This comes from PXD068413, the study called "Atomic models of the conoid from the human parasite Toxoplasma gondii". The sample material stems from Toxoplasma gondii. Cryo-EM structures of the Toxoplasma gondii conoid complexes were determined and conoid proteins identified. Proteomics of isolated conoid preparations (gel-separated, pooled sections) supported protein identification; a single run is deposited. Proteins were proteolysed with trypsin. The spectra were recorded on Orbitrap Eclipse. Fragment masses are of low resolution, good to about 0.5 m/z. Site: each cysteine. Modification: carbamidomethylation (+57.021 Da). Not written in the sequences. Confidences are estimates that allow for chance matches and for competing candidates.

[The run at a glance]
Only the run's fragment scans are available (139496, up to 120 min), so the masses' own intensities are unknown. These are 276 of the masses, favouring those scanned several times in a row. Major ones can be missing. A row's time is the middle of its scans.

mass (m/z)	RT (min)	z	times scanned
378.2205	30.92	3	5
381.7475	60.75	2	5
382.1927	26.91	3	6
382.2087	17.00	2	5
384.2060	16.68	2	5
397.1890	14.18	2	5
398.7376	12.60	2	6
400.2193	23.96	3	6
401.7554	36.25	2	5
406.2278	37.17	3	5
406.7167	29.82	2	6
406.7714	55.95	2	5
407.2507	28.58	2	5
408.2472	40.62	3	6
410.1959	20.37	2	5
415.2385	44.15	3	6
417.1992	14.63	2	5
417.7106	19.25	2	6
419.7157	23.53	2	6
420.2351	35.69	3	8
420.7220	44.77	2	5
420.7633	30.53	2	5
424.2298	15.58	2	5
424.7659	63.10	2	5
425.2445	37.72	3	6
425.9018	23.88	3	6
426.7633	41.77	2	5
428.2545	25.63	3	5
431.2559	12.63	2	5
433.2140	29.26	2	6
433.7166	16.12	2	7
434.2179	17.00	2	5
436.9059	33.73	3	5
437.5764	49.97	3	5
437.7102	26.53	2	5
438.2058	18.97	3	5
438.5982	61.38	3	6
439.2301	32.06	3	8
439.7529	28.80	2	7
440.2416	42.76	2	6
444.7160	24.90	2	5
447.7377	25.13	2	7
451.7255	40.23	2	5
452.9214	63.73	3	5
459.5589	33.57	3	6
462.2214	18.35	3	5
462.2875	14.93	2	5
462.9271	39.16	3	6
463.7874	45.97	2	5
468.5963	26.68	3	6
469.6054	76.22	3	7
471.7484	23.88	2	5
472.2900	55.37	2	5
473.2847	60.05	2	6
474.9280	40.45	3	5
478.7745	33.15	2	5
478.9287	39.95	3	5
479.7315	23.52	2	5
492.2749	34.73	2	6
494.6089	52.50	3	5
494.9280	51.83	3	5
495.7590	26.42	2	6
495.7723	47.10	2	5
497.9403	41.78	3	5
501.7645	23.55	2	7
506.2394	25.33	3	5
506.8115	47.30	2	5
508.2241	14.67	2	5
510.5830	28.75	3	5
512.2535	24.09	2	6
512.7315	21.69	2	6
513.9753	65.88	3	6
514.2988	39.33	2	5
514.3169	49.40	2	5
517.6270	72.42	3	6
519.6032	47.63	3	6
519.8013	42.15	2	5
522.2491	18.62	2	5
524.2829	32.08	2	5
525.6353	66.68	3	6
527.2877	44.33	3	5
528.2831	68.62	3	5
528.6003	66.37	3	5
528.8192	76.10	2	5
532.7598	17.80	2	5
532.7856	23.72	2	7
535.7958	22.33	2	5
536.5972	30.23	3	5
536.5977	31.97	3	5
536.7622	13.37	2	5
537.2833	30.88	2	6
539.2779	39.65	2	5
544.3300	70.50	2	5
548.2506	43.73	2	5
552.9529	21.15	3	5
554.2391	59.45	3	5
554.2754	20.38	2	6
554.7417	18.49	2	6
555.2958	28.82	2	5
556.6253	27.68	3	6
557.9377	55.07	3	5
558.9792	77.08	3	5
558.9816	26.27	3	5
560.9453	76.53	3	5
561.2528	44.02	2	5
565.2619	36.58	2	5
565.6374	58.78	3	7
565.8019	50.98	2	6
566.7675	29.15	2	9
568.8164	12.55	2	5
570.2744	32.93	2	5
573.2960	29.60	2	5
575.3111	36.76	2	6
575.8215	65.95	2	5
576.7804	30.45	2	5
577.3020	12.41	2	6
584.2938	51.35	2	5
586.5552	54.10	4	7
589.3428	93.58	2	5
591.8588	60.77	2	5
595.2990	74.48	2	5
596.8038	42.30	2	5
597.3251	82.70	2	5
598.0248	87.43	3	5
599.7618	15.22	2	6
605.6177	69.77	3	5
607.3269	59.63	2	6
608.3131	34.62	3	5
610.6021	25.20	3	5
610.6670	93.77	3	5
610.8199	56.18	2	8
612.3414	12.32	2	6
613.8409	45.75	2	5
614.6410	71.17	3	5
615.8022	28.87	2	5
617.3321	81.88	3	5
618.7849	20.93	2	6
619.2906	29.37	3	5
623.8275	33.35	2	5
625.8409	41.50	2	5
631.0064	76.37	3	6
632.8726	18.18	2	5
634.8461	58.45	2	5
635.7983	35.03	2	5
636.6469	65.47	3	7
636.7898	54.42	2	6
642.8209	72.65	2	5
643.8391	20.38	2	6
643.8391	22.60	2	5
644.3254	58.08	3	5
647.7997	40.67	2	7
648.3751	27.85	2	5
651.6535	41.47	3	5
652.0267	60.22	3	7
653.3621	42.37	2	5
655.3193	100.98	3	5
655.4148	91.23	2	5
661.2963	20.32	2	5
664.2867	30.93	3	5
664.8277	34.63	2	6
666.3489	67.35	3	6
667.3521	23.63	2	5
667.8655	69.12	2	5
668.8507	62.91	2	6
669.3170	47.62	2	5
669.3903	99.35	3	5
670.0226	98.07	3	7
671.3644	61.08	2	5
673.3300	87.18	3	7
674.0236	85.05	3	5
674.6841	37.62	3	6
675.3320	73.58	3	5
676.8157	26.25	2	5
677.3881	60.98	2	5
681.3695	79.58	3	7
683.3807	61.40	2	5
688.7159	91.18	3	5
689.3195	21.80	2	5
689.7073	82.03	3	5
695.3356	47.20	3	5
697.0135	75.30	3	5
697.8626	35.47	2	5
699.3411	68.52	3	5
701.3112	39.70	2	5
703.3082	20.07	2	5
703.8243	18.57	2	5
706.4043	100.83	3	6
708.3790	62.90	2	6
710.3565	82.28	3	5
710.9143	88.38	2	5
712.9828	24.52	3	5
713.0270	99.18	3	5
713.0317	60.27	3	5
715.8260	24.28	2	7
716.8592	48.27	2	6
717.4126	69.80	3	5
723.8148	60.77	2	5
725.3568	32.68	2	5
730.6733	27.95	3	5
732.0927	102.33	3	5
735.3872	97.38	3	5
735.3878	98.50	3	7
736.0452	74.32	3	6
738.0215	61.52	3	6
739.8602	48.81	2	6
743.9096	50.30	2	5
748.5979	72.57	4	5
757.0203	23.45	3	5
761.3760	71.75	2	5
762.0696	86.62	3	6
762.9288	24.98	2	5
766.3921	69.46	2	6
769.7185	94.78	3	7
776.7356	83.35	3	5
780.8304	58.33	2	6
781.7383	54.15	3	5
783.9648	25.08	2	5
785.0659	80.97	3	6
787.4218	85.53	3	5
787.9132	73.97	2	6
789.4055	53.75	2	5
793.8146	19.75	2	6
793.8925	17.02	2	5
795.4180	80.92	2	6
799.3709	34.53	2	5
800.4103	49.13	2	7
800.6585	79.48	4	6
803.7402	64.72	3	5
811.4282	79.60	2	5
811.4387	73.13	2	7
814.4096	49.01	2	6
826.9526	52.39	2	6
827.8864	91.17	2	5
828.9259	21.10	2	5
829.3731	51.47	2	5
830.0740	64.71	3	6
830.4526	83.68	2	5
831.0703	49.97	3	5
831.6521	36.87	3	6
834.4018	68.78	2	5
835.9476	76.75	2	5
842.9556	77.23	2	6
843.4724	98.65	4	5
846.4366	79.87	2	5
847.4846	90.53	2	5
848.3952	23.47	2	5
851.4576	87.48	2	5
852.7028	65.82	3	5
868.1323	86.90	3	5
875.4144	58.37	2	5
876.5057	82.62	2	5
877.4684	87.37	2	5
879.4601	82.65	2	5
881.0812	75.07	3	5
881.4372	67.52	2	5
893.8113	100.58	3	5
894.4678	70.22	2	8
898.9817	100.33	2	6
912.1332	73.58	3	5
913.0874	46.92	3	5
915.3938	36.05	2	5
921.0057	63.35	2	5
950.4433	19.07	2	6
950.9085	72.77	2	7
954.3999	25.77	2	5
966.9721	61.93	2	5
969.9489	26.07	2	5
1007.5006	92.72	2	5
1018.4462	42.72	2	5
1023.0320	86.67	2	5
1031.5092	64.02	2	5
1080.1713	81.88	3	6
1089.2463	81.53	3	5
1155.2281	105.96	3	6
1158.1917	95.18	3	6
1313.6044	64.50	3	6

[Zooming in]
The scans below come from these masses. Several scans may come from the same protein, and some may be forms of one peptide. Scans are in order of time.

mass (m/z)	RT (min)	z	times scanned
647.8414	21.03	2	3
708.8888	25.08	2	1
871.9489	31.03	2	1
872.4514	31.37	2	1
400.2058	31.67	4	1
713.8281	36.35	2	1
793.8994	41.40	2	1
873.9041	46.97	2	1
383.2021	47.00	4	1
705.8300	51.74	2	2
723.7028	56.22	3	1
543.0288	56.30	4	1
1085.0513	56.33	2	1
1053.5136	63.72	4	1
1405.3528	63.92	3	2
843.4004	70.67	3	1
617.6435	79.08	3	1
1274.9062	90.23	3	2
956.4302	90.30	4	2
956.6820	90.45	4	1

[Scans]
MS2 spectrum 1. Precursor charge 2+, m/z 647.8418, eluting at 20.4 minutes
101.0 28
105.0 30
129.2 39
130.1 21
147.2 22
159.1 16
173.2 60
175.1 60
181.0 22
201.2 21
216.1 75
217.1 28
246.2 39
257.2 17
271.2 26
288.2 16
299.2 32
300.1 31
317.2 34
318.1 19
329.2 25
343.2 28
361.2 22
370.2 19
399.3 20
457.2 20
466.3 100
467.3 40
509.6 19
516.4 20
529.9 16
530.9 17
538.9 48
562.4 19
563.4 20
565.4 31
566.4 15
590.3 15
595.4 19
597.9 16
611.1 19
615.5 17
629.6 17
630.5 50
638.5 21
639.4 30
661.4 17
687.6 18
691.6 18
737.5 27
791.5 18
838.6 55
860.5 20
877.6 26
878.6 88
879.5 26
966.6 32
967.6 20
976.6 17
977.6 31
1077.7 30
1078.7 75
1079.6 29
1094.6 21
Peptide call: SIQQTGDVPPPR (prob. 0.99)
Source protein: Serine/threonine-protein phosphatase (TGME49_290170, S8GHS2)
Fragment ions: 173.2 = a_2, 175.1 = y_1, 201.2 = b_2, 329.2 = b_3, 457.2 = b_4, 466.3 = y_4, 467.3 = y_4+i, 565.4 = y_5, 566.4 = y_5+i, 615.5 = b_6, 737.5 = y_7, 838.6 = y_8, 966.6 = y_9, 967.6 = y_9+i, 1077.7 = y_10-NH3, 1094.6 = y_10

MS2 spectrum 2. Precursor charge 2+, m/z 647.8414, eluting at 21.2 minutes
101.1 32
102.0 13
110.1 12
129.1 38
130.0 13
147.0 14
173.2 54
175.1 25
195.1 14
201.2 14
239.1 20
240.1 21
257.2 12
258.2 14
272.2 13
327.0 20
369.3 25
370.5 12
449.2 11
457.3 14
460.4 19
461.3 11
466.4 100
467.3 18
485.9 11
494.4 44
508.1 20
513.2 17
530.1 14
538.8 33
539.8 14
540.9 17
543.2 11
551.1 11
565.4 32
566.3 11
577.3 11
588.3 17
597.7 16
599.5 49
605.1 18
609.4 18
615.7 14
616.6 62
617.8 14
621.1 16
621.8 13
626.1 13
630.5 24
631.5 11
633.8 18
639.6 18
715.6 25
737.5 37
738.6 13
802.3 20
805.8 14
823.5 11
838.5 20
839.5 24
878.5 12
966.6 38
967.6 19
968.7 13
Same precursor as scan 1. The peaks in common include scan 1's b_2, b_4, y_1, y_4, y_5, y_7, y_8 and y_9.
Peptide call: SIQQTGDVPPPR (prob. 0.99)
Source protein: Serine/threonine-protein phosphatase (TGME49_290170, S8GHS2)
Fragment ions: 173.2 = a_2, 175.1 = y_1, 201.2 = b_2, 272.2 = y_2, 369.3 = y_3, 457.3 = b_4, 466.4 = y_4, 467.3 = y_4+i, 565.4 = y_5, 566.3 = y_5+i, 737.5 = y_7, 738.6 = y_7+i, 838.5 = y_8, 966.6 = y_9, 967.6 = y_9+i

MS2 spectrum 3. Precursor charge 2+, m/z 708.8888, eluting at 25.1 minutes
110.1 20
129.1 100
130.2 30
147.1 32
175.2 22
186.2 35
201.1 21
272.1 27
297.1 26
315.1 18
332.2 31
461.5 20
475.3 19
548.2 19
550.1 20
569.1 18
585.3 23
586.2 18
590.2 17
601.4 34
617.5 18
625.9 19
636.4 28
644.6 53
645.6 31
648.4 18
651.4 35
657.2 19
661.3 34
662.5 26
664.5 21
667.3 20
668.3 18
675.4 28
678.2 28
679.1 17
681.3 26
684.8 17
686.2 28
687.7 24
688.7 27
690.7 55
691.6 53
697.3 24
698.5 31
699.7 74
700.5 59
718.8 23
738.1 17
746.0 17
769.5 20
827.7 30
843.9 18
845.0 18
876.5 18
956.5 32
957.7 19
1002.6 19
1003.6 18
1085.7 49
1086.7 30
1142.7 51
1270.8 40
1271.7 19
Peptide call: ISIDRLEEEGKK (prob. 0.98)
Source protein: Serine/threonine-protein phosphatase (TGME49_290170, S8GHS2)
Fragment ions: 129.1 = y_1-H2O, 147.1 = y_1, 201.1 = b_2, 332.2 = y_3, 461.5 = y_4, 585.3 = b_5, 590.2 = y_5, 698.5 = b_6, 699.7 = parent-H2O^2, 827.7 = b_7, 956.5 = b_8, 957.7 = b_8+i, 1085.7 = b_9, 1086.7 = b_9+i, 1142.7 = b_10, 1270.8 = b_11, 1271.7 = b_11+i

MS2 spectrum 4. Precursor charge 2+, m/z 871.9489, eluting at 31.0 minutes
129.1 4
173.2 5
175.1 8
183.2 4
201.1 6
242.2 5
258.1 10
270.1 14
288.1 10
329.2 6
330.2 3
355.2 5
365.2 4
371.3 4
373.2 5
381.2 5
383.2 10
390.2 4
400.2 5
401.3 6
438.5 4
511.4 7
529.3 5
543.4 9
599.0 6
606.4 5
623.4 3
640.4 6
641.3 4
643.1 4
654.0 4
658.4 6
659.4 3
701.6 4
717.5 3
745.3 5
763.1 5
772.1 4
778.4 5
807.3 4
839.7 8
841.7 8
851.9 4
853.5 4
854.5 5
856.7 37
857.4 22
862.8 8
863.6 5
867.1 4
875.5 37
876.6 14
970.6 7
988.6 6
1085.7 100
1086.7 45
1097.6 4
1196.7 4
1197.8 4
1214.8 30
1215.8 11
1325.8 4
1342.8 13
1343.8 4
Peptide call: EASLQEPLPTASESKR (prob. 0.99)
Source protein: Serine/threonine-protein phosphatase (TGME49_290170, S8GHS2)
Fragment ions: 173.2 = a_2, 175.1 = y_1, 183.2 = b_2-H2O, 201.1 = b_2, 270.1 = b_3-H2O, 288.1 = b_3, 383.2 = b_4-H2O, 390.2 = y_3, 401.3 = b_4, 511.4 = b_5-H2O, 529.3 = b_5, 543.4 = y_10^2, 606.4 = y_5, 640.4 = b_6-H2O, 658.4 = b_6, 772.1 = y_14^2, 778.4 = y_7, 857.4 = y_8-H2O, 862.8 = parent-H2O^2, 875.5 = y_8, 876.6 = y_8+i, 970.6 = y_9-H2O, 988.6 = y_9, 1085.7 = y_10, 1086.7 = y_10+i, 1214.8 = y_11, 1215.8 = y_11+i, 1342.8 = y_12, 1343.8 = y_12+i

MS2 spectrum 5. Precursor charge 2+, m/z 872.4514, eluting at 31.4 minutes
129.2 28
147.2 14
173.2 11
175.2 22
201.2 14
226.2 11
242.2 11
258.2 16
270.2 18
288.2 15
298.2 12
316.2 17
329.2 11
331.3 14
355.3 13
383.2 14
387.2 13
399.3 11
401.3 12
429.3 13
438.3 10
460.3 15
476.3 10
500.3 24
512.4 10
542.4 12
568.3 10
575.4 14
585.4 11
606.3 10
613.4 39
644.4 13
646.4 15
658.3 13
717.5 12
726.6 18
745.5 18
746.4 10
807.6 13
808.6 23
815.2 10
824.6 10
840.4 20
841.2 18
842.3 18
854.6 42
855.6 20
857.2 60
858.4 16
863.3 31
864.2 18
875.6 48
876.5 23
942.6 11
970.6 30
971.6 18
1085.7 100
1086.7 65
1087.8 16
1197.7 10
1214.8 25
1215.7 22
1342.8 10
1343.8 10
Peptide call: EASLQEPLPTASESKR with an M+1 precursor (prob. 0.99)
Source protein: Serine/threonine-protein phosphatase (TGME49_290170, S8GHS2)
Fragment ions: 173.2 = a_2, 175.2 = y_1, 201.2 = b_2, 270.2 = b_3-H2O, 288.2 = b_3, 383.2 = b_4-H2O, 401.3 = b_4, 438.3 = y_8^2, 512.4 = b_5-NH3, 606.3 = y_5, 658.3 = b_6, 807.6 = y_15^2, 863.3 = parent-H2O^2, 875.6 = y_8, 876.5 = y_8+i, 1085.7 = y_10, 1086.7 = y_10+i, 1197.7 = y_11-NH3, 1214.8 = y_11, 1215.7 = y_11+i, 1342.8 = y_12, 1343.8 = y_12+i

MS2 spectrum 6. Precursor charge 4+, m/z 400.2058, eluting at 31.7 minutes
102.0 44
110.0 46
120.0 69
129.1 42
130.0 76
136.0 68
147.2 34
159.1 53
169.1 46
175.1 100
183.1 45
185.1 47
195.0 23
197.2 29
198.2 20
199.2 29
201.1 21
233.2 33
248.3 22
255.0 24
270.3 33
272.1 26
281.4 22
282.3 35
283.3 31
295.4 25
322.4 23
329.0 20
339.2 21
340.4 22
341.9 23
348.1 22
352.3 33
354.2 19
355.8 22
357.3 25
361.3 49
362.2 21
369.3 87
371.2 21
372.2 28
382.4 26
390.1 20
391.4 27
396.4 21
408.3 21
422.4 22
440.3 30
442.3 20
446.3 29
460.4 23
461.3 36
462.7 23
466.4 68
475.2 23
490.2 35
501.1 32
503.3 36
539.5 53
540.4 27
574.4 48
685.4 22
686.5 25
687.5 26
Peptide call: WHHLFAENPPPPR (prob. 0.99)
Source protein: Serine/threonine-protein phosphatase (TGME49_290170, S8GHS2)
Fragment ions: 110.0 = imm(H), 120.0 = imm(F), 159.1 = imm(W), 175.1 = y_1, 272.1 = y_2, 339.2 = y_6^2, 361.3 = b_5^2, 369.3 = y_3, 461.3 = b_3 or b_7^2, 466.4 = y_4, 574.4 = b_4

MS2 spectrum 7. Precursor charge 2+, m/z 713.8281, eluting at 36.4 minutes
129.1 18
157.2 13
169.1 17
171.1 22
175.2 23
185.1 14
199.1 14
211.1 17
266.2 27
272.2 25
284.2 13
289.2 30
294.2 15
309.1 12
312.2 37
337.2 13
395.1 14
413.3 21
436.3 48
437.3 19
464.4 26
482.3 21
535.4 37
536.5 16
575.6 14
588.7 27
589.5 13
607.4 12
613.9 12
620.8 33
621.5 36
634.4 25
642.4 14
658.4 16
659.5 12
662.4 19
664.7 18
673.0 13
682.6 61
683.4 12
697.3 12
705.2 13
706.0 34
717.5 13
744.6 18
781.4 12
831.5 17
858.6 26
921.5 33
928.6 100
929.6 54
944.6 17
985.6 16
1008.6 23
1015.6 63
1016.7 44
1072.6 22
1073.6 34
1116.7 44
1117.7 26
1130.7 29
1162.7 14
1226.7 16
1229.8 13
Peptide call: EGPASGM[+15.9949]M[+15.9949]VVFGGR (prob. 0.99)
Source protein: Serine/threonine-protein phosphatase (TGME49_290170, S8GHS2)
Fragment ions: 157.2 = y_1-H2O, 169.1 = b_2-H2O, 175.2 = y_1, 266.2 = b_3-H2O, 272.2 = y_3-NH3, 284.2 = b_3, 289.2 = y_3, 337.2 = b_4-H2O, 436.3 = y_4, 437.3 = y_4+i, 535.4 = y_5, 536.5 = y_5+i, 620.8 = y_12^2, 634.4 = y_6, 781.4 = y_7, 928.6 = y_8, 929.6 = y_8+i, 985.6 = y_9, 1072.6 = y_10

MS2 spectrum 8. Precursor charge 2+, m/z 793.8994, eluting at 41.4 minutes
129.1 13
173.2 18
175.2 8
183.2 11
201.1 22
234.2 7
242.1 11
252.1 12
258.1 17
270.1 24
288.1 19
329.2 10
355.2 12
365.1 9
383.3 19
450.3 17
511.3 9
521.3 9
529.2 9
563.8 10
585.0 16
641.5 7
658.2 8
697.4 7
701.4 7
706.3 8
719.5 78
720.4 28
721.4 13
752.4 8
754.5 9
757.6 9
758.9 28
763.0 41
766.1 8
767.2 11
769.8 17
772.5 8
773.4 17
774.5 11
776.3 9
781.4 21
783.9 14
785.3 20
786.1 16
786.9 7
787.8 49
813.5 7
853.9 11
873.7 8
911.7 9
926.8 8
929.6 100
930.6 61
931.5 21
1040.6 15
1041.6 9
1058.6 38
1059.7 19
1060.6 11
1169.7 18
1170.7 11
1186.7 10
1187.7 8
Relative to scan 4, this peptide measures about 156.10 Da lighter. Recurring here: that scan's b_2, b_3, b_5 and b_6. Moved by the same mass: that scan's y_3 to 234.2 (y_2 here), y_5 to 450.3 (y_4 here), y_8 to 719.5 (y_7 here), y_10 to 929.6 (y_9 here), y_11 to 1058.6 (y_10 here).
Peptide call: EASLQEPLPTASESK (prob. 0.99)
Source protein: Serine/threonine-protein phosphatase (TGME49_290170, S8GHS2)
Fragment ions: 129.1 = y_1-H2O, 173.2 = a_2, 183.2 = b_2-H2O, 201.1 = b_2, 234.2 = y_2, 270.1 = b_3-H2O, 288.1 = b_3, 383.3 = b_4-H2O, 450.3 = y_4, 511.3 = b_5-H2O, 521.3 = y_5, 529.2 = b_5, 658.2 = b_6, 701.4 = y_7-H2O, 719.5 = y_7, 720.4 = y_7+i, 929.6 = y_9, 930.6 = y_9+i, 1040.6 = y_10-H2O, 1041.6 = y_10-H2O+i, 1058.6 = y_10, 1059.7 = y_10+i, 1186.7 = y_11, 1187.7 = y_11+i

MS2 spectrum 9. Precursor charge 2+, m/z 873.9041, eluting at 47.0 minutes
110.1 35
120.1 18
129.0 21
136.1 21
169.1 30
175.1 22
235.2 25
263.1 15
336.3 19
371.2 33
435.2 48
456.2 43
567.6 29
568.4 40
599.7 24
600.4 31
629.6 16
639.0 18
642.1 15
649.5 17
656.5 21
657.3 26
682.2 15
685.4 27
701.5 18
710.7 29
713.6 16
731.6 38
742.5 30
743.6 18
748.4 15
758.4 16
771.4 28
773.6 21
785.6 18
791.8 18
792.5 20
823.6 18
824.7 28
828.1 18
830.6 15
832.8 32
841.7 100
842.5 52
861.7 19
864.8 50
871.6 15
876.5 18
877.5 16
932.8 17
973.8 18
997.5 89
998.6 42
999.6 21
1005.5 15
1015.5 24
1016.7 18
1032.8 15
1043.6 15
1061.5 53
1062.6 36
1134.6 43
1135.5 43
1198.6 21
Peptide call: VYGDIHGQYYDLM[+15.9949]R with an M+1 precursor (prob. 0.99)
Source protein: Serine/threonine-protein phosphatase (TGME49_290170, S8GHS2)
Fragment ions: 110.1 = imm(H), 136.1 = imm(Y), 175.1 = y_1, 235.2 = a_2, 263.1 = b_2, 435.2 = b_4 or y_3, 656.5 = y_10^2 or b_11^2, 657.3 = a_6, 685.4 = b_6, 742.5 = y_12^2 or b_7, 864.8 = parent-H2O^2, 876.5 = y_6, 1005.5 = a_9, 1015.5 = b_9-H2O, 1061.5 = y_8, 1062.6 = y_8+i, 1198.6 = y_9

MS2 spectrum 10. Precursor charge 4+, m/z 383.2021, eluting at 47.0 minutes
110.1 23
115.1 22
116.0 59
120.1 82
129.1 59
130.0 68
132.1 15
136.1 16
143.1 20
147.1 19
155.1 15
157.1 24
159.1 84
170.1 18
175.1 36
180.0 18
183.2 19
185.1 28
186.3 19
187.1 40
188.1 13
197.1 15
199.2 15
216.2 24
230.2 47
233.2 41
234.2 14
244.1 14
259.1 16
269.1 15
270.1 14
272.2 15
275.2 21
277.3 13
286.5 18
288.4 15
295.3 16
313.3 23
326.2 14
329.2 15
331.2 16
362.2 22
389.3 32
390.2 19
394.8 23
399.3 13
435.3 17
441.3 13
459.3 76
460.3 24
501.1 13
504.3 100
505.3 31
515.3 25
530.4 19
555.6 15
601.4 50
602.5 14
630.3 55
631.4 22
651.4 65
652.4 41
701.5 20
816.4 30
Peptide call: DGRWDWIAAPSKK (prob. 0.99)
Source protein: Serine/threonine-protein phosphatase (TGME49_290170, S8GHS2)
Fragment ions: 129.1 = y_1-H2O, 147.1 = y_1, 155.1 = b_2-H2O, 159.1 = imm(W), 230.2 = y_4^2, 275.2 = y_2, 329.2 = b_3, 362.2 = y_3, 441.3 = y_4-H2O, 459.3 = y_4, 460.3 = y_4+i, 501.1 = b_8^2, 515.3 = b_4, 530.4 = y_5, 601.4 = y_6 or y_10^2, 630.3 = b_5, 631.4 = b_5+i, 816.4 = b_6

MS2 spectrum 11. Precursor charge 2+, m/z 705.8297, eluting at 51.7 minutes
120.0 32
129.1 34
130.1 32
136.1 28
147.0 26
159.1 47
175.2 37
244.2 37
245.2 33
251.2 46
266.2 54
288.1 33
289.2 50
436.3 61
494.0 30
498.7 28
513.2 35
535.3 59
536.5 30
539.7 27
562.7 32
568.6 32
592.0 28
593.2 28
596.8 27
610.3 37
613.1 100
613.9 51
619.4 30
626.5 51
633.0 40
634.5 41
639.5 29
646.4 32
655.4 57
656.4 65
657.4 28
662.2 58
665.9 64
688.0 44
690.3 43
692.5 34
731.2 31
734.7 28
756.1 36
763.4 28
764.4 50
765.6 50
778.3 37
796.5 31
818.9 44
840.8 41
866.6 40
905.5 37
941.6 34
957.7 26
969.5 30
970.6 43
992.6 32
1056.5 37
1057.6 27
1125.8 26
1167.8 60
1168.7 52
Compared with scan 7, the neutral mass is about 16.00 Da lighter. Shared peaks include scan 7's y_1, y_3, y_4, y_5 and y_6. Shifted by that mass, divided by the ion's charge: that scan's y_9 to 969.5, y_10 to 1056.5, y_12^2 to 613.1.
Peptide call: EGPASGM[+15.9949]MVVFGGR (prob. 0.85); or EGPASGMM[+15.9949]VVFGGR (prob. 0.15)
Source protein: Serine/threonine-protein phosphatase (TGME49_290170, S8GHS2)
Fragment ions (first sequence): 120.0 = imm(F), 159.1 = a_2, 175.2 = y_1, 266.2 = b_3-H2O, 289.2 = y_3, 436.3 = y_4, 535.3 = y_5, 613.1 = y_12^2, 634.5 = y_6, 646.4 = b_7, 969.5 = y_9, 1056.5 = y_10, 1057.6 = y_10+i

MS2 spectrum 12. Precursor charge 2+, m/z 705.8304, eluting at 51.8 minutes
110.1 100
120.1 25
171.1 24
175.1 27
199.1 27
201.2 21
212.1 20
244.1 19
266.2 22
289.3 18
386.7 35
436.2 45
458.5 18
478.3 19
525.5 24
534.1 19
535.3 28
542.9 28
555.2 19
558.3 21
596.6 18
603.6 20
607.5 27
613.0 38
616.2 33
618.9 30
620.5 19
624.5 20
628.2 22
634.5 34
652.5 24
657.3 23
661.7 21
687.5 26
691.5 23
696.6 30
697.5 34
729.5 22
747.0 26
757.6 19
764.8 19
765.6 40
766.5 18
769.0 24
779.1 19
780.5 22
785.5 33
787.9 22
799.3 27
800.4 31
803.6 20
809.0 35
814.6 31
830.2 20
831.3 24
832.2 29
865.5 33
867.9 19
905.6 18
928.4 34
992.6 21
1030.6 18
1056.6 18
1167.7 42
Same precursor as scan 11 and at about the same time. Shared peaks include that scan's y_1, y_3, y_4, y_5, y_6, y_10 and y_12^2.
Peptide call: EGPASGM[+15.9949]MVVFGGR (prob. 0.98)
Source protein: Serine/threonine-protein phosphatase (TGME49_290170, S8GHS2)
Fragment ions: 120.1 = imm(F), 175.1 = y_1, 266.2 = b_3-H2O, 289.3 = y_3, 436.2 = y_4, 535.3 = y_5, 613.0 = y_12^2, 628.2 = b_7-H2O, 634.5 = y_6, 1056.6 = y_10

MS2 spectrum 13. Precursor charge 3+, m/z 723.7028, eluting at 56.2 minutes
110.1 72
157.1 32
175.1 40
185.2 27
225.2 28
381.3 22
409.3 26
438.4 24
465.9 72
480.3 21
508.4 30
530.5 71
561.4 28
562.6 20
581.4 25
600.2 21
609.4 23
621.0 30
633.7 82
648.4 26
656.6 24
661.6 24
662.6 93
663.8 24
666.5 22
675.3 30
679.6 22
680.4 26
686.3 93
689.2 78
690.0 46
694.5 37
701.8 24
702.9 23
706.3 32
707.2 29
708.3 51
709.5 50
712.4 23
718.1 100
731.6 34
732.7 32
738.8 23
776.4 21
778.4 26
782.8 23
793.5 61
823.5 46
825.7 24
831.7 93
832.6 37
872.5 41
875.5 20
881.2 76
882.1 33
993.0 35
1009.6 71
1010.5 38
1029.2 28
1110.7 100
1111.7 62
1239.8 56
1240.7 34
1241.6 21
Peptide call: LASHVSVVHETGEDFSSLVR (prob. 0.99)
Source protein: Serine/threonine-protein phosphatase (TGME49_290170, S8GHS2)
Fragment ions: 110.1 = imm(H), 157.1 = y_1-H2O or a_2, 175.1 = y_1, 185.2 = b_2, 381.3 = a_4, 409.3 = b_4, 465.9 = b_9^2, 508.4 = b_5, 530.5 = b_10^2, 561.4 = y_5, 609.4 = b_12^2, 633.7 = y_17^3, 662.6 = y_18^3, 686.3 = y_19^3, 689.2 = y_12^2, 694.5 = b_7, 718.1 = parent-H2O^3, 731.6 = b_14^2, 738.8 = y_13^2, 793.5 = b_8, 823.5 = y_7, 831.7 = y_15^2, 881.2 = y_16^2, 993.0 = y_18^2, 1009.6 = y_9, 1010.5 = y_9+i, 1110.7 = y_10, 1111.7 = y_10+i, 1239.8 = y_11, 1240.7 = y_11+i

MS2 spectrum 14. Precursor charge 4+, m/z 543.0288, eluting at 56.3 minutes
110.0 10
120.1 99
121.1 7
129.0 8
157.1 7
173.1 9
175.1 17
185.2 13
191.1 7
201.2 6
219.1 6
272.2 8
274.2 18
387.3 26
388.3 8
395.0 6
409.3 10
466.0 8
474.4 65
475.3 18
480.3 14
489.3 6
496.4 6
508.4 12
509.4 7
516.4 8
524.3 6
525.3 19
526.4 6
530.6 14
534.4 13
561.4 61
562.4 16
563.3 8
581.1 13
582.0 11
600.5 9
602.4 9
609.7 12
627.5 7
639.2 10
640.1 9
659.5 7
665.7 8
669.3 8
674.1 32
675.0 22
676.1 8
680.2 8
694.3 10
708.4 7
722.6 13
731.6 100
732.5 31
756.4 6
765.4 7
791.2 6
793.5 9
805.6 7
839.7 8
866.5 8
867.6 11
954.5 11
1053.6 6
Same neutral mass as scan 13, in a different charge state and at about the same time. The peaks in common include that scan's b_7, b_8, b_9^2, b_10^2, b_12^2, b_14^2, y_1 and y_5.
Peptide call: LASHVSVVHETGEDFSSLVR (prob. 0.99)
Source protein: Serine/threonine-protein phosphatase (TGME49_290170, S8GHS2)
Fragment ions: 110.0 = imm(H), 120.1 = imm(F), 175.1 = y_1, 185.2 = b_2, 272.2 = b_3, 274.2 = y_2, 387.3 = y_3, 388.3 = y_3+i, 409.3 = b_4, 466.0 = b_9^2, 474.4 = y_4, 475.3 = y_4+i, 480.3 = a_5, 508.4 = b_5, 530.6 = b_10^2, 561.4 = y_5, 562.4 = y_5+i, 581.1 = b_11^2, 600.5 = b_12-H2O^2, 609.7 = b_12^2, 674.1 = b_13^2, 694.3 = b_7, 708.4 = y_6, 722.6 = b_14-H2O^2, 731.6 = b_14^2, 793.5 = b_8, 839.7 = b_16-H2O^2

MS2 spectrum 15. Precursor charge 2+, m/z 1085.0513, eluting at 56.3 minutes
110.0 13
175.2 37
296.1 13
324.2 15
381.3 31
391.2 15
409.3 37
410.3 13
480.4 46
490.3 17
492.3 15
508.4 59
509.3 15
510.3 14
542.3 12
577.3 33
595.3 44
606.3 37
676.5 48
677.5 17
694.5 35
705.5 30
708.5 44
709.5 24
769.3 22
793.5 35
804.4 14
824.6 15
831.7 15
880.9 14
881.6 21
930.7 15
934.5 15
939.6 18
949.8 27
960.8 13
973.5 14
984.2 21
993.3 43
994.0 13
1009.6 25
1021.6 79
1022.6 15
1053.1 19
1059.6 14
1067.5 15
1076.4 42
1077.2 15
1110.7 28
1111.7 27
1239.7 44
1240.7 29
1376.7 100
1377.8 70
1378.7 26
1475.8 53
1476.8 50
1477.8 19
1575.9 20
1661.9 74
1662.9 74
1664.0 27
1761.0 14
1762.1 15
The same neutral mass as scan 13, in a different charge state and at about the same time. The peaks in common include that scan's b_8, y_1, y_9, y_10, y_11, y_15^2, y_16^2 and y_18^2.
Peptide call: LASHVSVVHETGEDFSSLVR (prob. 0.99)
Source protein: Serine/threonine-protein phosphatase (TGME49_290170, S8GHS2)
Fragment ions: 110.0 = imm(H), 175.2 = y_1, 381.3 = a_4, 391.2 = b_4-H2O, 409.3 = b_4, 410.3 = b_4+i, 480.4 = a_5, 490.3 = b_5-H2O, 508.4 = b_5, 509.3 = b_5+i, 577.3 = b_6-H2O, 595.3 = b_6, 676.5 = b_7-H2O, 677.5 = b_7-H2O+i, 694.5 = b_7, 708.5 = y_6, 709.5 = y_6+i, 793.5 = b_8, 831.7 = y_15^2, 880.9 = y_16^2, 930.7 = b_9, 934.5 = y_8-H2O, 949.8 = y_17^2, 984.2 = y_18-H2O^2, 993.3 = y_18^2, 1009.6 = y_9, 1059.6 = b_10, 1076.4 = parent-H2O^2, 1110.7 = y_10, 1239.7 = y_11, 1240.7 = y_11+i, 1376.7 = y_12, 1377.8 = y_12+i, 1475.8 = y_13, 1476.8 = y_13+i, 1661.9 = y_15, 1662.9 = y_15+i, 1761.0 = y_16, 1762.1 = y_16+i

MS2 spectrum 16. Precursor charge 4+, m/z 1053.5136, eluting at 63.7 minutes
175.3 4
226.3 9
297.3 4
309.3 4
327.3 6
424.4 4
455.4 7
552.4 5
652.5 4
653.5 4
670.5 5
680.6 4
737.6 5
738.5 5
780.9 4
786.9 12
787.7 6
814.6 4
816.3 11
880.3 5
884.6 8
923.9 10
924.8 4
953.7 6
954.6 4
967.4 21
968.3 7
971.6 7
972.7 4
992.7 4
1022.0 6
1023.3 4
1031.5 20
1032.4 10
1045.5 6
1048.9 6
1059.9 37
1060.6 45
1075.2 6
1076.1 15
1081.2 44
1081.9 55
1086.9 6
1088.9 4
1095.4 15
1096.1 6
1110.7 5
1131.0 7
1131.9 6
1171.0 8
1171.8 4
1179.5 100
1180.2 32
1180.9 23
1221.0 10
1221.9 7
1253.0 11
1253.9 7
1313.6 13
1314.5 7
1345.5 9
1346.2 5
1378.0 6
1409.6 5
Peptide call: TSLPQTQGASPPTQQGQM[+15.9949]PAQQSSQGGSAPLRPSWTFAQR (prob. 0.90)
Source protein: Serine/threonine-protein phosphatase (TGME49_290170, S8GHS2)
Fragment ions: 175.3 = y_1, 816.3 = y_15^2, 884.6 = b_9, 923.9 = y_17^2, 967.4 = y_18^2 or b_19-H2O^2, 971.6 = b_10, 972.7 = b_10+i, 992.7 = y_8, 1031.5 = y_19^2, 1076.1 = b_21^2, 1081.2 = y_30^3, 1095.4 = y_20^2, 1179.5 = y_22^2, 1253.0 = y_23^2, 1345.5 = y_25^2

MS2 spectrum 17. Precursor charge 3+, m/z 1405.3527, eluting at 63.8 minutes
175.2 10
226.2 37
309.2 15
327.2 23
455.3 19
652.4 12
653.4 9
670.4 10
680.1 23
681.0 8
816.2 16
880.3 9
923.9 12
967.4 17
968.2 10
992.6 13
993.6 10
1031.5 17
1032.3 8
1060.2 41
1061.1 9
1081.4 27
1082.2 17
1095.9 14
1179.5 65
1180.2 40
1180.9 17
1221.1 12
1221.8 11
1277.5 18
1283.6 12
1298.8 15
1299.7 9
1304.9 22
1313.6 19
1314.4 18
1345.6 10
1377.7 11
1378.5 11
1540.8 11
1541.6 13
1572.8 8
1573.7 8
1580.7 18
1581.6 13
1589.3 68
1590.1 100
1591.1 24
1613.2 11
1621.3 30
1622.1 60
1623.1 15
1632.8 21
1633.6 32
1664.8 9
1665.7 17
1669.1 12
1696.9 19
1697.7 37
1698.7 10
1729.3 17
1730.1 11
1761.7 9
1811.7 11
Peptide call: TSLPQTQGASPPTQQGQM[+15.9949]PAQQSSQ[+0.9840]GGSAPLRPSWTFAQR with an M+2 precursor (prob. 0.50); or TSLPQTQGASPPTQQGQM[+15.9949]PAQQSSQGGSAPLRPSWTFAQ[+0.9840]R with an M+2 precursor (prob. 0.30)
Source protein: Serine/threonine-protein phosphatase (TGME49_290170, S8GHS2), if the peptide is right
Fragment ions (first sequence): 175.2 = y_1, 680.1 = y_11^2, 816.2 = y_15^2, 923.9 = y_17^2, 992.6 = y_8, 993.6 = y_8+i, 1031.5 = y_19^2, 1081.4 = y_30^3, 1095.9 = y_20^2, 1179.5 = y_22^2, 1345.6 = y_25^2, 1377.7 = b_14-NH3, 1378.5 = b_14-NH3+i, 1572.8 = y_29^2, 1621.3 = y_30^2, 1664.8 = y_31^2, 1729.3 = y_33^2

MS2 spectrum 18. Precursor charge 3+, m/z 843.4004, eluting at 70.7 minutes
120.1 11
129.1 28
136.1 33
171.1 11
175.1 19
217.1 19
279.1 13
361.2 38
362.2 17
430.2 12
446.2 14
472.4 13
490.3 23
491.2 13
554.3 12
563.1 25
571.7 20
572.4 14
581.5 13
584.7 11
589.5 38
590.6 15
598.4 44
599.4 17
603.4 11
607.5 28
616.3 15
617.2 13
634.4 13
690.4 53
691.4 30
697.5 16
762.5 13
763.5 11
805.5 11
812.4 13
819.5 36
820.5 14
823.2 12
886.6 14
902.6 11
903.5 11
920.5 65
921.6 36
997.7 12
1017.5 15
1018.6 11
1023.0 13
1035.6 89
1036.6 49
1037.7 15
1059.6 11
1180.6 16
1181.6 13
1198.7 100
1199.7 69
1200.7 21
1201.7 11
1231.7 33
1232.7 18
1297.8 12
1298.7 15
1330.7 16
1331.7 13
Peptide call: TDNDSTKPLSTAVYDTETVEWR (prob. 0.99)
Source protein: Serine/threonine-protein phosphatase (TGME49_290170, S8GHS2)
Fragment ions: 136.1 = imm(Y), 175.1 = y_1, 217.1 = b_2, 361.2 = y_2, 430.2 = b_8^2, 446.2 = b_4, 472.4 = y_3-H2O, 490.3 = y_3, 589.5 = y_4, 590.6 = y_4+i, 607.5 = b_12-H2O^2, 616.3 = b_6-H2O or b_12^2, 634.4 = b_6, 690.4 = y_5, 691.4 = y_5+i, 762.5 = b_7, 819.5 = y_6, 820.5 = y_6+i, 920.5 = y_7, 921.6 = y_7+i, 1017.5 = y_8-H2O, 1018.6 = y_8-H2O+i, 1035.6 = y_8, 1036.6 = y_8+i, 1059.6 = b_10, 1180.6 = y_9-H2O, 1181.6 = y_9-H2O+i, 1198.7 = y_9, 1199.7 = y_9+i, 1231.7 = b_12, 1232.7 = b_12+i, 1297.8 = y_10, 1330.7 = b_13, 1331.7 = b_13+i

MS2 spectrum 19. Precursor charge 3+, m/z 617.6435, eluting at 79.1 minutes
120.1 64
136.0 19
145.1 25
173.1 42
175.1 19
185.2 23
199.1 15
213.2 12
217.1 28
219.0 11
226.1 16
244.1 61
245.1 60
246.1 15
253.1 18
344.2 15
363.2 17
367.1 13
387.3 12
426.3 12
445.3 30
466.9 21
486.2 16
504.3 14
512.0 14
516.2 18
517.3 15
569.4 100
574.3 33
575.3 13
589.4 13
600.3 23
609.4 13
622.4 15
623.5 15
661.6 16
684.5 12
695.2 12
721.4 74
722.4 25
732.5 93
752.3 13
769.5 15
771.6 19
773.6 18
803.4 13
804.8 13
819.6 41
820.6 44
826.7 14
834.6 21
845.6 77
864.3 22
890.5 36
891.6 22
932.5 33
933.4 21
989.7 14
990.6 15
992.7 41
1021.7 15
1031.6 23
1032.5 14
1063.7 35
Peptide call: SPFRWEEVVFEAQAR (prob. 0.99)
Source protein: Serine/threonine-protein phosphatase (TGME49_290170, S8GHS2)
Fragment ions: 120.1 = imm(F), 175.1 = y_1, 185.2 = b_2, 445.3 = y_4, 466.9 = b_7^2, 574.3 = y_5, 575.3 = y_5+i, 589.4 = y_10^2, 721.4 = y_6, 722.4 = y_6+i, 803.4 = b_6 or b_13^2, 820.6 = y_7, 932.5 = b_7, 933.4 = b_7+i, 1031.6 = b_8, 1032.5 = b_8+i

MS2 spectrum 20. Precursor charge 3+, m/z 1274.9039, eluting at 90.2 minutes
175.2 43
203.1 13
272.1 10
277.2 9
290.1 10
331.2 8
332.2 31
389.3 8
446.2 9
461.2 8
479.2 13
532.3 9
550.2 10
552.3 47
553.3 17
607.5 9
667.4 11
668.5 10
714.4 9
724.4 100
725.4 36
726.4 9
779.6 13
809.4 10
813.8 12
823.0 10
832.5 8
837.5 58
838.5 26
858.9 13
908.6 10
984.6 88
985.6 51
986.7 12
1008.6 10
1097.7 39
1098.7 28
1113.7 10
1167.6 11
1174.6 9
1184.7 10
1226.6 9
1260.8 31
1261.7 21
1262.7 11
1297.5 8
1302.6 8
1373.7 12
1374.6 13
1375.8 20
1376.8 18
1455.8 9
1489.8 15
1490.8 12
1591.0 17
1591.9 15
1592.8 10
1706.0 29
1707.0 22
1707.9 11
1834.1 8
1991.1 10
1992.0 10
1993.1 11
Peptide call: SDEFAGTSGGQHGAATTSAVGDIDTNDYLFLGDYVDR (prob. 0.99)
Source protein: Serine/threonine-protein phosphatase (TGME49_290170, S8GHS2)
Fragment ions: 175.2 = y_1 or a_2, 203.1 = b_2, 272.1 = y_2-H2O, 290.1 = y_2, 332.2 = b_3, 389.3 = y_3, 461.2 = b_4-H2O, 479.2 = b_4, 532.3 = b_5-H2O, 550.2 = b_5, 552.3 = y_4, 553.3 = y_4+i, 607.5 = b_6 or b_13-H2O^2, 667.4 = y_5, 724.4 = y_6, 725.4 = y_6+i, 823.0 = b_18-H2O^2, 837.5 = y_7, 838.5 = y_7+i, 984.6 = y_8, 985.6 = y_8+i, 1097.7 = y_9, 1098.7 = y_9+i, 1167.6 = b_25^2, 1174.6 = b_12, 1260.8 = y_10, 1261.7 = y_10+i, 1302.6 = b_14, 1373.7 = b_15, 1375.8 = y_11, 1376.8 = y_11+i, 1489.8 = y_12, 1490.8 = y_12+i, 1591.0 = y_13, 1591.9 = y_13+i, 1706.0 = y_14, 1707.0 = y_14+i, 1991.1 = y_17, 1992.0 = y_17+i

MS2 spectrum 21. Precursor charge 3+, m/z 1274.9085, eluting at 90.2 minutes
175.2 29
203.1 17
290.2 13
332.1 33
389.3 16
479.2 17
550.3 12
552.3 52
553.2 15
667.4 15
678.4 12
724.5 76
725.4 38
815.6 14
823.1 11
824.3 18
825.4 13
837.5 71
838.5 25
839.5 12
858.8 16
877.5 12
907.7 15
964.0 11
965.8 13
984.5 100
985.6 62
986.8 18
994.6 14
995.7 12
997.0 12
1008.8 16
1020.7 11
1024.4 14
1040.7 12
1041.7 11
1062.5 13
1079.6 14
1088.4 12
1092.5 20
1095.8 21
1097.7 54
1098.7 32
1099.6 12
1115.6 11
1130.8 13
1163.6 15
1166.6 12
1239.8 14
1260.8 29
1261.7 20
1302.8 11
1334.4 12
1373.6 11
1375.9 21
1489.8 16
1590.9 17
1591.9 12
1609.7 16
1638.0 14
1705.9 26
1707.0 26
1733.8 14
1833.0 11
Same precursor as scan 20 and at about the same time. Recurring here: scan 20's y_7, y_8, y_9, y_10, y_11, y_12, y_13 and y_14.
Peptide call: SDEFAGTSGGQHGAATTSAVGDIDTNDYLFLGDYVDR (prob. 0.99)
Source protein: Serine/threonine-protein phosphatase (TGME49_290170, S8GHS2)
Fragment ions: 175.2 = y_1 or a_2, 203.1 = b_2, 290.2 = y_2, 332.1 = b_3, 389.3 = y_3, 479.2 = b_4, 550.3 = b_5, 552.3 = y_4, 553.2 = y_4+i, 667.4 = y_5, 724.5 = y_6, 725.4 = y_6+i, 823.1 = b_18-H2O^2, 837.5 = y_7, 838.5 = y_7+i, 984.5 = y_8, 985.6 = y_8+i, 1097.7 = y_9, 1098.7 = y_9+i, 1260.8 = y_10, 1261.7 = y_10+i, 1302.8 = b_14, 1373.6 = b_15, 1375.9 = y_11, 1489.8 = y_12, 1590.9 = y_13, 1591.9 = y_13+i, 1705.9 = y_14, 1707.0 = y_14+i, 1733.8 = b_19, 1833.0 = b_20

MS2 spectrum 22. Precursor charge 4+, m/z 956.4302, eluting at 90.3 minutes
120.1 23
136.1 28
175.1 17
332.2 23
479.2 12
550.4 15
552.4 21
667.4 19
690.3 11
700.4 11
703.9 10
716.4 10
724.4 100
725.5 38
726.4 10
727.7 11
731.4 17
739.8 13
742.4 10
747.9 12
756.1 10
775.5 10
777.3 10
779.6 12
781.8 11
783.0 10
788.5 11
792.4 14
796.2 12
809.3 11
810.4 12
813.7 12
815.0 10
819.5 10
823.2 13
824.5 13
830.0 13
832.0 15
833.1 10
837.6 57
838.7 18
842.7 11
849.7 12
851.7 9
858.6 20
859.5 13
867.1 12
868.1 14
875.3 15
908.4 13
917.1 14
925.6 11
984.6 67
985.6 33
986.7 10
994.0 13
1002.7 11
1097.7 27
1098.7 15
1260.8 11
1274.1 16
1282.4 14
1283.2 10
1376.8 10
The same neutral mass as scan 20, at another charge and at about the same time. Shared peaks include scan 20's b_5, y_4, y_5, y_6, y_7, y_8, y_9 and y_10.
Peptide call: SDEFAGTSGGQHGAATTSAVGDIDTNDYLFLGDYVDR (prob. 0.90)
Source protein: Serine/threonine-protein phosphatase (TGME49_290170, S8GHS2)
Fragment ions: 120.1 = imm(F), 136.1 = imm(Y), 175.1 = y_1 or a_2, 332.2 = b_3, 479.2 = b_4, 550.4 = b_5, 552.4 = y_4, 667.4 = y_5, 690.3 = b_7-H2O, 724.4 = y_6, 725.5 = y_6+i, 777.3 = b_8-H2O, 788.5 = b_17^2, 796.2 = y_13^2, 819.5 = y_7-H2O, 823.2 = b_18-H2O^2, 832.0 = b_18^2, 837.6 = y_7, 838.7 = y_7+i, 858.6 = b_19-H2O^2, 917.1 = b_20^2, 984.6 = y_8, 985.6 = y_8+i, 994.0 = b_22-H2O^2, 1097.7 = y_9, 1098.7 = y_9+i, 1260.8 = y_10, 1282.4 = b_27^2

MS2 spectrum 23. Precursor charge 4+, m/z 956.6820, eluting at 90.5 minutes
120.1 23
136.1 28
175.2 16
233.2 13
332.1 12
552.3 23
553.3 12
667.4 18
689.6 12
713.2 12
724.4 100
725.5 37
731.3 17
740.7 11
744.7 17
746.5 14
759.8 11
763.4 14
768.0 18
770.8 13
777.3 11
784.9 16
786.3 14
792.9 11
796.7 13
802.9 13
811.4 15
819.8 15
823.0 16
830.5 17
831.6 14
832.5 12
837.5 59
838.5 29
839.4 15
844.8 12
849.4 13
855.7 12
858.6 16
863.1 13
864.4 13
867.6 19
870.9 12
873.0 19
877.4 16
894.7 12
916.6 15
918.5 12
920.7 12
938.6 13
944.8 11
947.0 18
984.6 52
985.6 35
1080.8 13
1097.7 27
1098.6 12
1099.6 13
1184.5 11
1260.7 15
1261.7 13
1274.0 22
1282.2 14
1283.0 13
Peptide call: SDEFAGTSGGQHGAATTSAVGDIDTNDYLFLGDYVDR with an M+1 precursor (prob. 0.90)
Source protein: Serine/threonine-protein phosphatase (TGME49_290170, S8GHS2)
Fragment ions: 120.1 = imm(F), 136.1 = imm(Y), 175.2 = y_1, 332.1 = b_3, 552.3 = y_4, 667.4 = y_5, 724.4 = y_6, 725.5 = y_6+i, 823.0 = b_18-H2O^2, 837.5 = y_7, 838.5 = y_7+i, 858.6 = b_19-H2O^2, 867.6 = b_19^2, 984.6 = y_8, 985.6 = y_8+i, 1097.7 = y_9, 1098.6 = y_9+i, 1260.7 = y_10, 1261.7 = y_10+i, 1282.2 = b_27^2

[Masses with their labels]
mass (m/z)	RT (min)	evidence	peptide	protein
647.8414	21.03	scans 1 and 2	SIQQTGDVPPPR	Serine/threonine-protein phosphatase (S8GHS2)
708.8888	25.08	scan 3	ISIDRLEEEGKK	Serine/threonine-protein phosphatase (S8GHS2)
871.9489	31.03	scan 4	EASLQEPLPTASESKR	Serine/threonine-protein phosphatase (S8GHS2)
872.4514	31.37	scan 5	EASLQEPLPTASESKR with an M+1 precursor	Serine/threonine-protein phosphatase (S8GHS2)
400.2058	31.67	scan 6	WHHLFAENPPPPR	Serine/threonine-protein phosphatase (S8GHS2)
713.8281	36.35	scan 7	EGPASGM[+15.9949]M[+15.9949]VVFGGR	Serine/threonine-protein phosphatase (S8GHS2)
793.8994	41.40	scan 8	EASLQEPLPTASESK	Serine/threonine-protein phosphatase (S8GHS2)
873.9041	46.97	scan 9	VYGDIHGQYYDLM[+15.9949]R with an M+1 precursor	Serine/threonine-protein phosphatase (S8GHS2)
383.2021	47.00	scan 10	DGRWDWIAAPSKK	Serine/threonine-protein phosphatase (S8GHS2)
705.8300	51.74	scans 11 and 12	EGPASGM[+15.9949]MVVFGGR	Serine/threonine-protein phosphatase (S8GHS2)
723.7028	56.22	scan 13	LASHVSVVHETGEDFSSLVR	Serine/threonine-protein phosphatase (S8GHS2)
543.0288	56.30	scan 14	LASHVSVVHETGEDFSSLVR	Serine/threonine-protein phosphatase (S8GHS2)
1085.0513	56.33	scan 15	LASHVSVVHETGEDFSSLVR	Serine/threonine-protein phosphatase (S8GHS2)
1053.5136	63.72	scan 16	TSLPQTQGASPPTQQGQM[+15.9949]PAQQSSQGGSAPLRPSWTFAQR	Serine/threonine-protein phosphatase (S8GHS2)
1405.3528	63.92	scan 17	TSLPQTQGASPPTQQGQM[+15.9949]PAQQSSQ[+0.9840]GGSAPLRPSWTFAQR with an M+2 precursor (uncertain)	Serine/threonine-protein phosphatase (S8GHS2), if the peptide is right
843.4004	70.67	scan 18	TDNDSTKPLSTAVYDTETVEWR	Serine/threonine-protein phosphatase (S8GHS2)
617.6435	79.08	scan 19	SPFRWEEVVFEAQAR	Serine/threonine-protein phosphatase (S8GHS2)
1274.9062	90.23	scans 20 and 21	SDEFAGTSGGQHGAATTSAVGDIDTNDYLFLGDYVDR	Serine/threonine-protein phosphatase (S8GHS2)
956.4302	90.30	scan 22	SDEFAGTSGGQHGAATTSAVGDIDTNDYLFLGDYVDR	Serine/threonine-protein phosphatase (S8GHS2)
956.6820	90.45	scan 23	SDEFAGTSGGQHGAATTSAVGDIDTNDYLFLGDYVDR with an M+1 precursor	Serine/threonine-protein phosphatase (S8GHS2)

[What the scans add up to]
- Scans 1, 2, 3, 4, 5, 6, 7, 8, 9, 10, 11, 12, 13, 14, 15, 16, 18, 19, 20, 21, 22 and 23: 13 peptides of Serine/threonine-protein phosphatase (TGME49_290170, S8GHS2). These scans cover residues 40-51, 93-105, 196-210, 225-238, 256-268, 294-315, 443-482, 493-512, 514-525, 529-544, 608-621 and 635-671 of its 931 residues. Scan 17 may belong here too.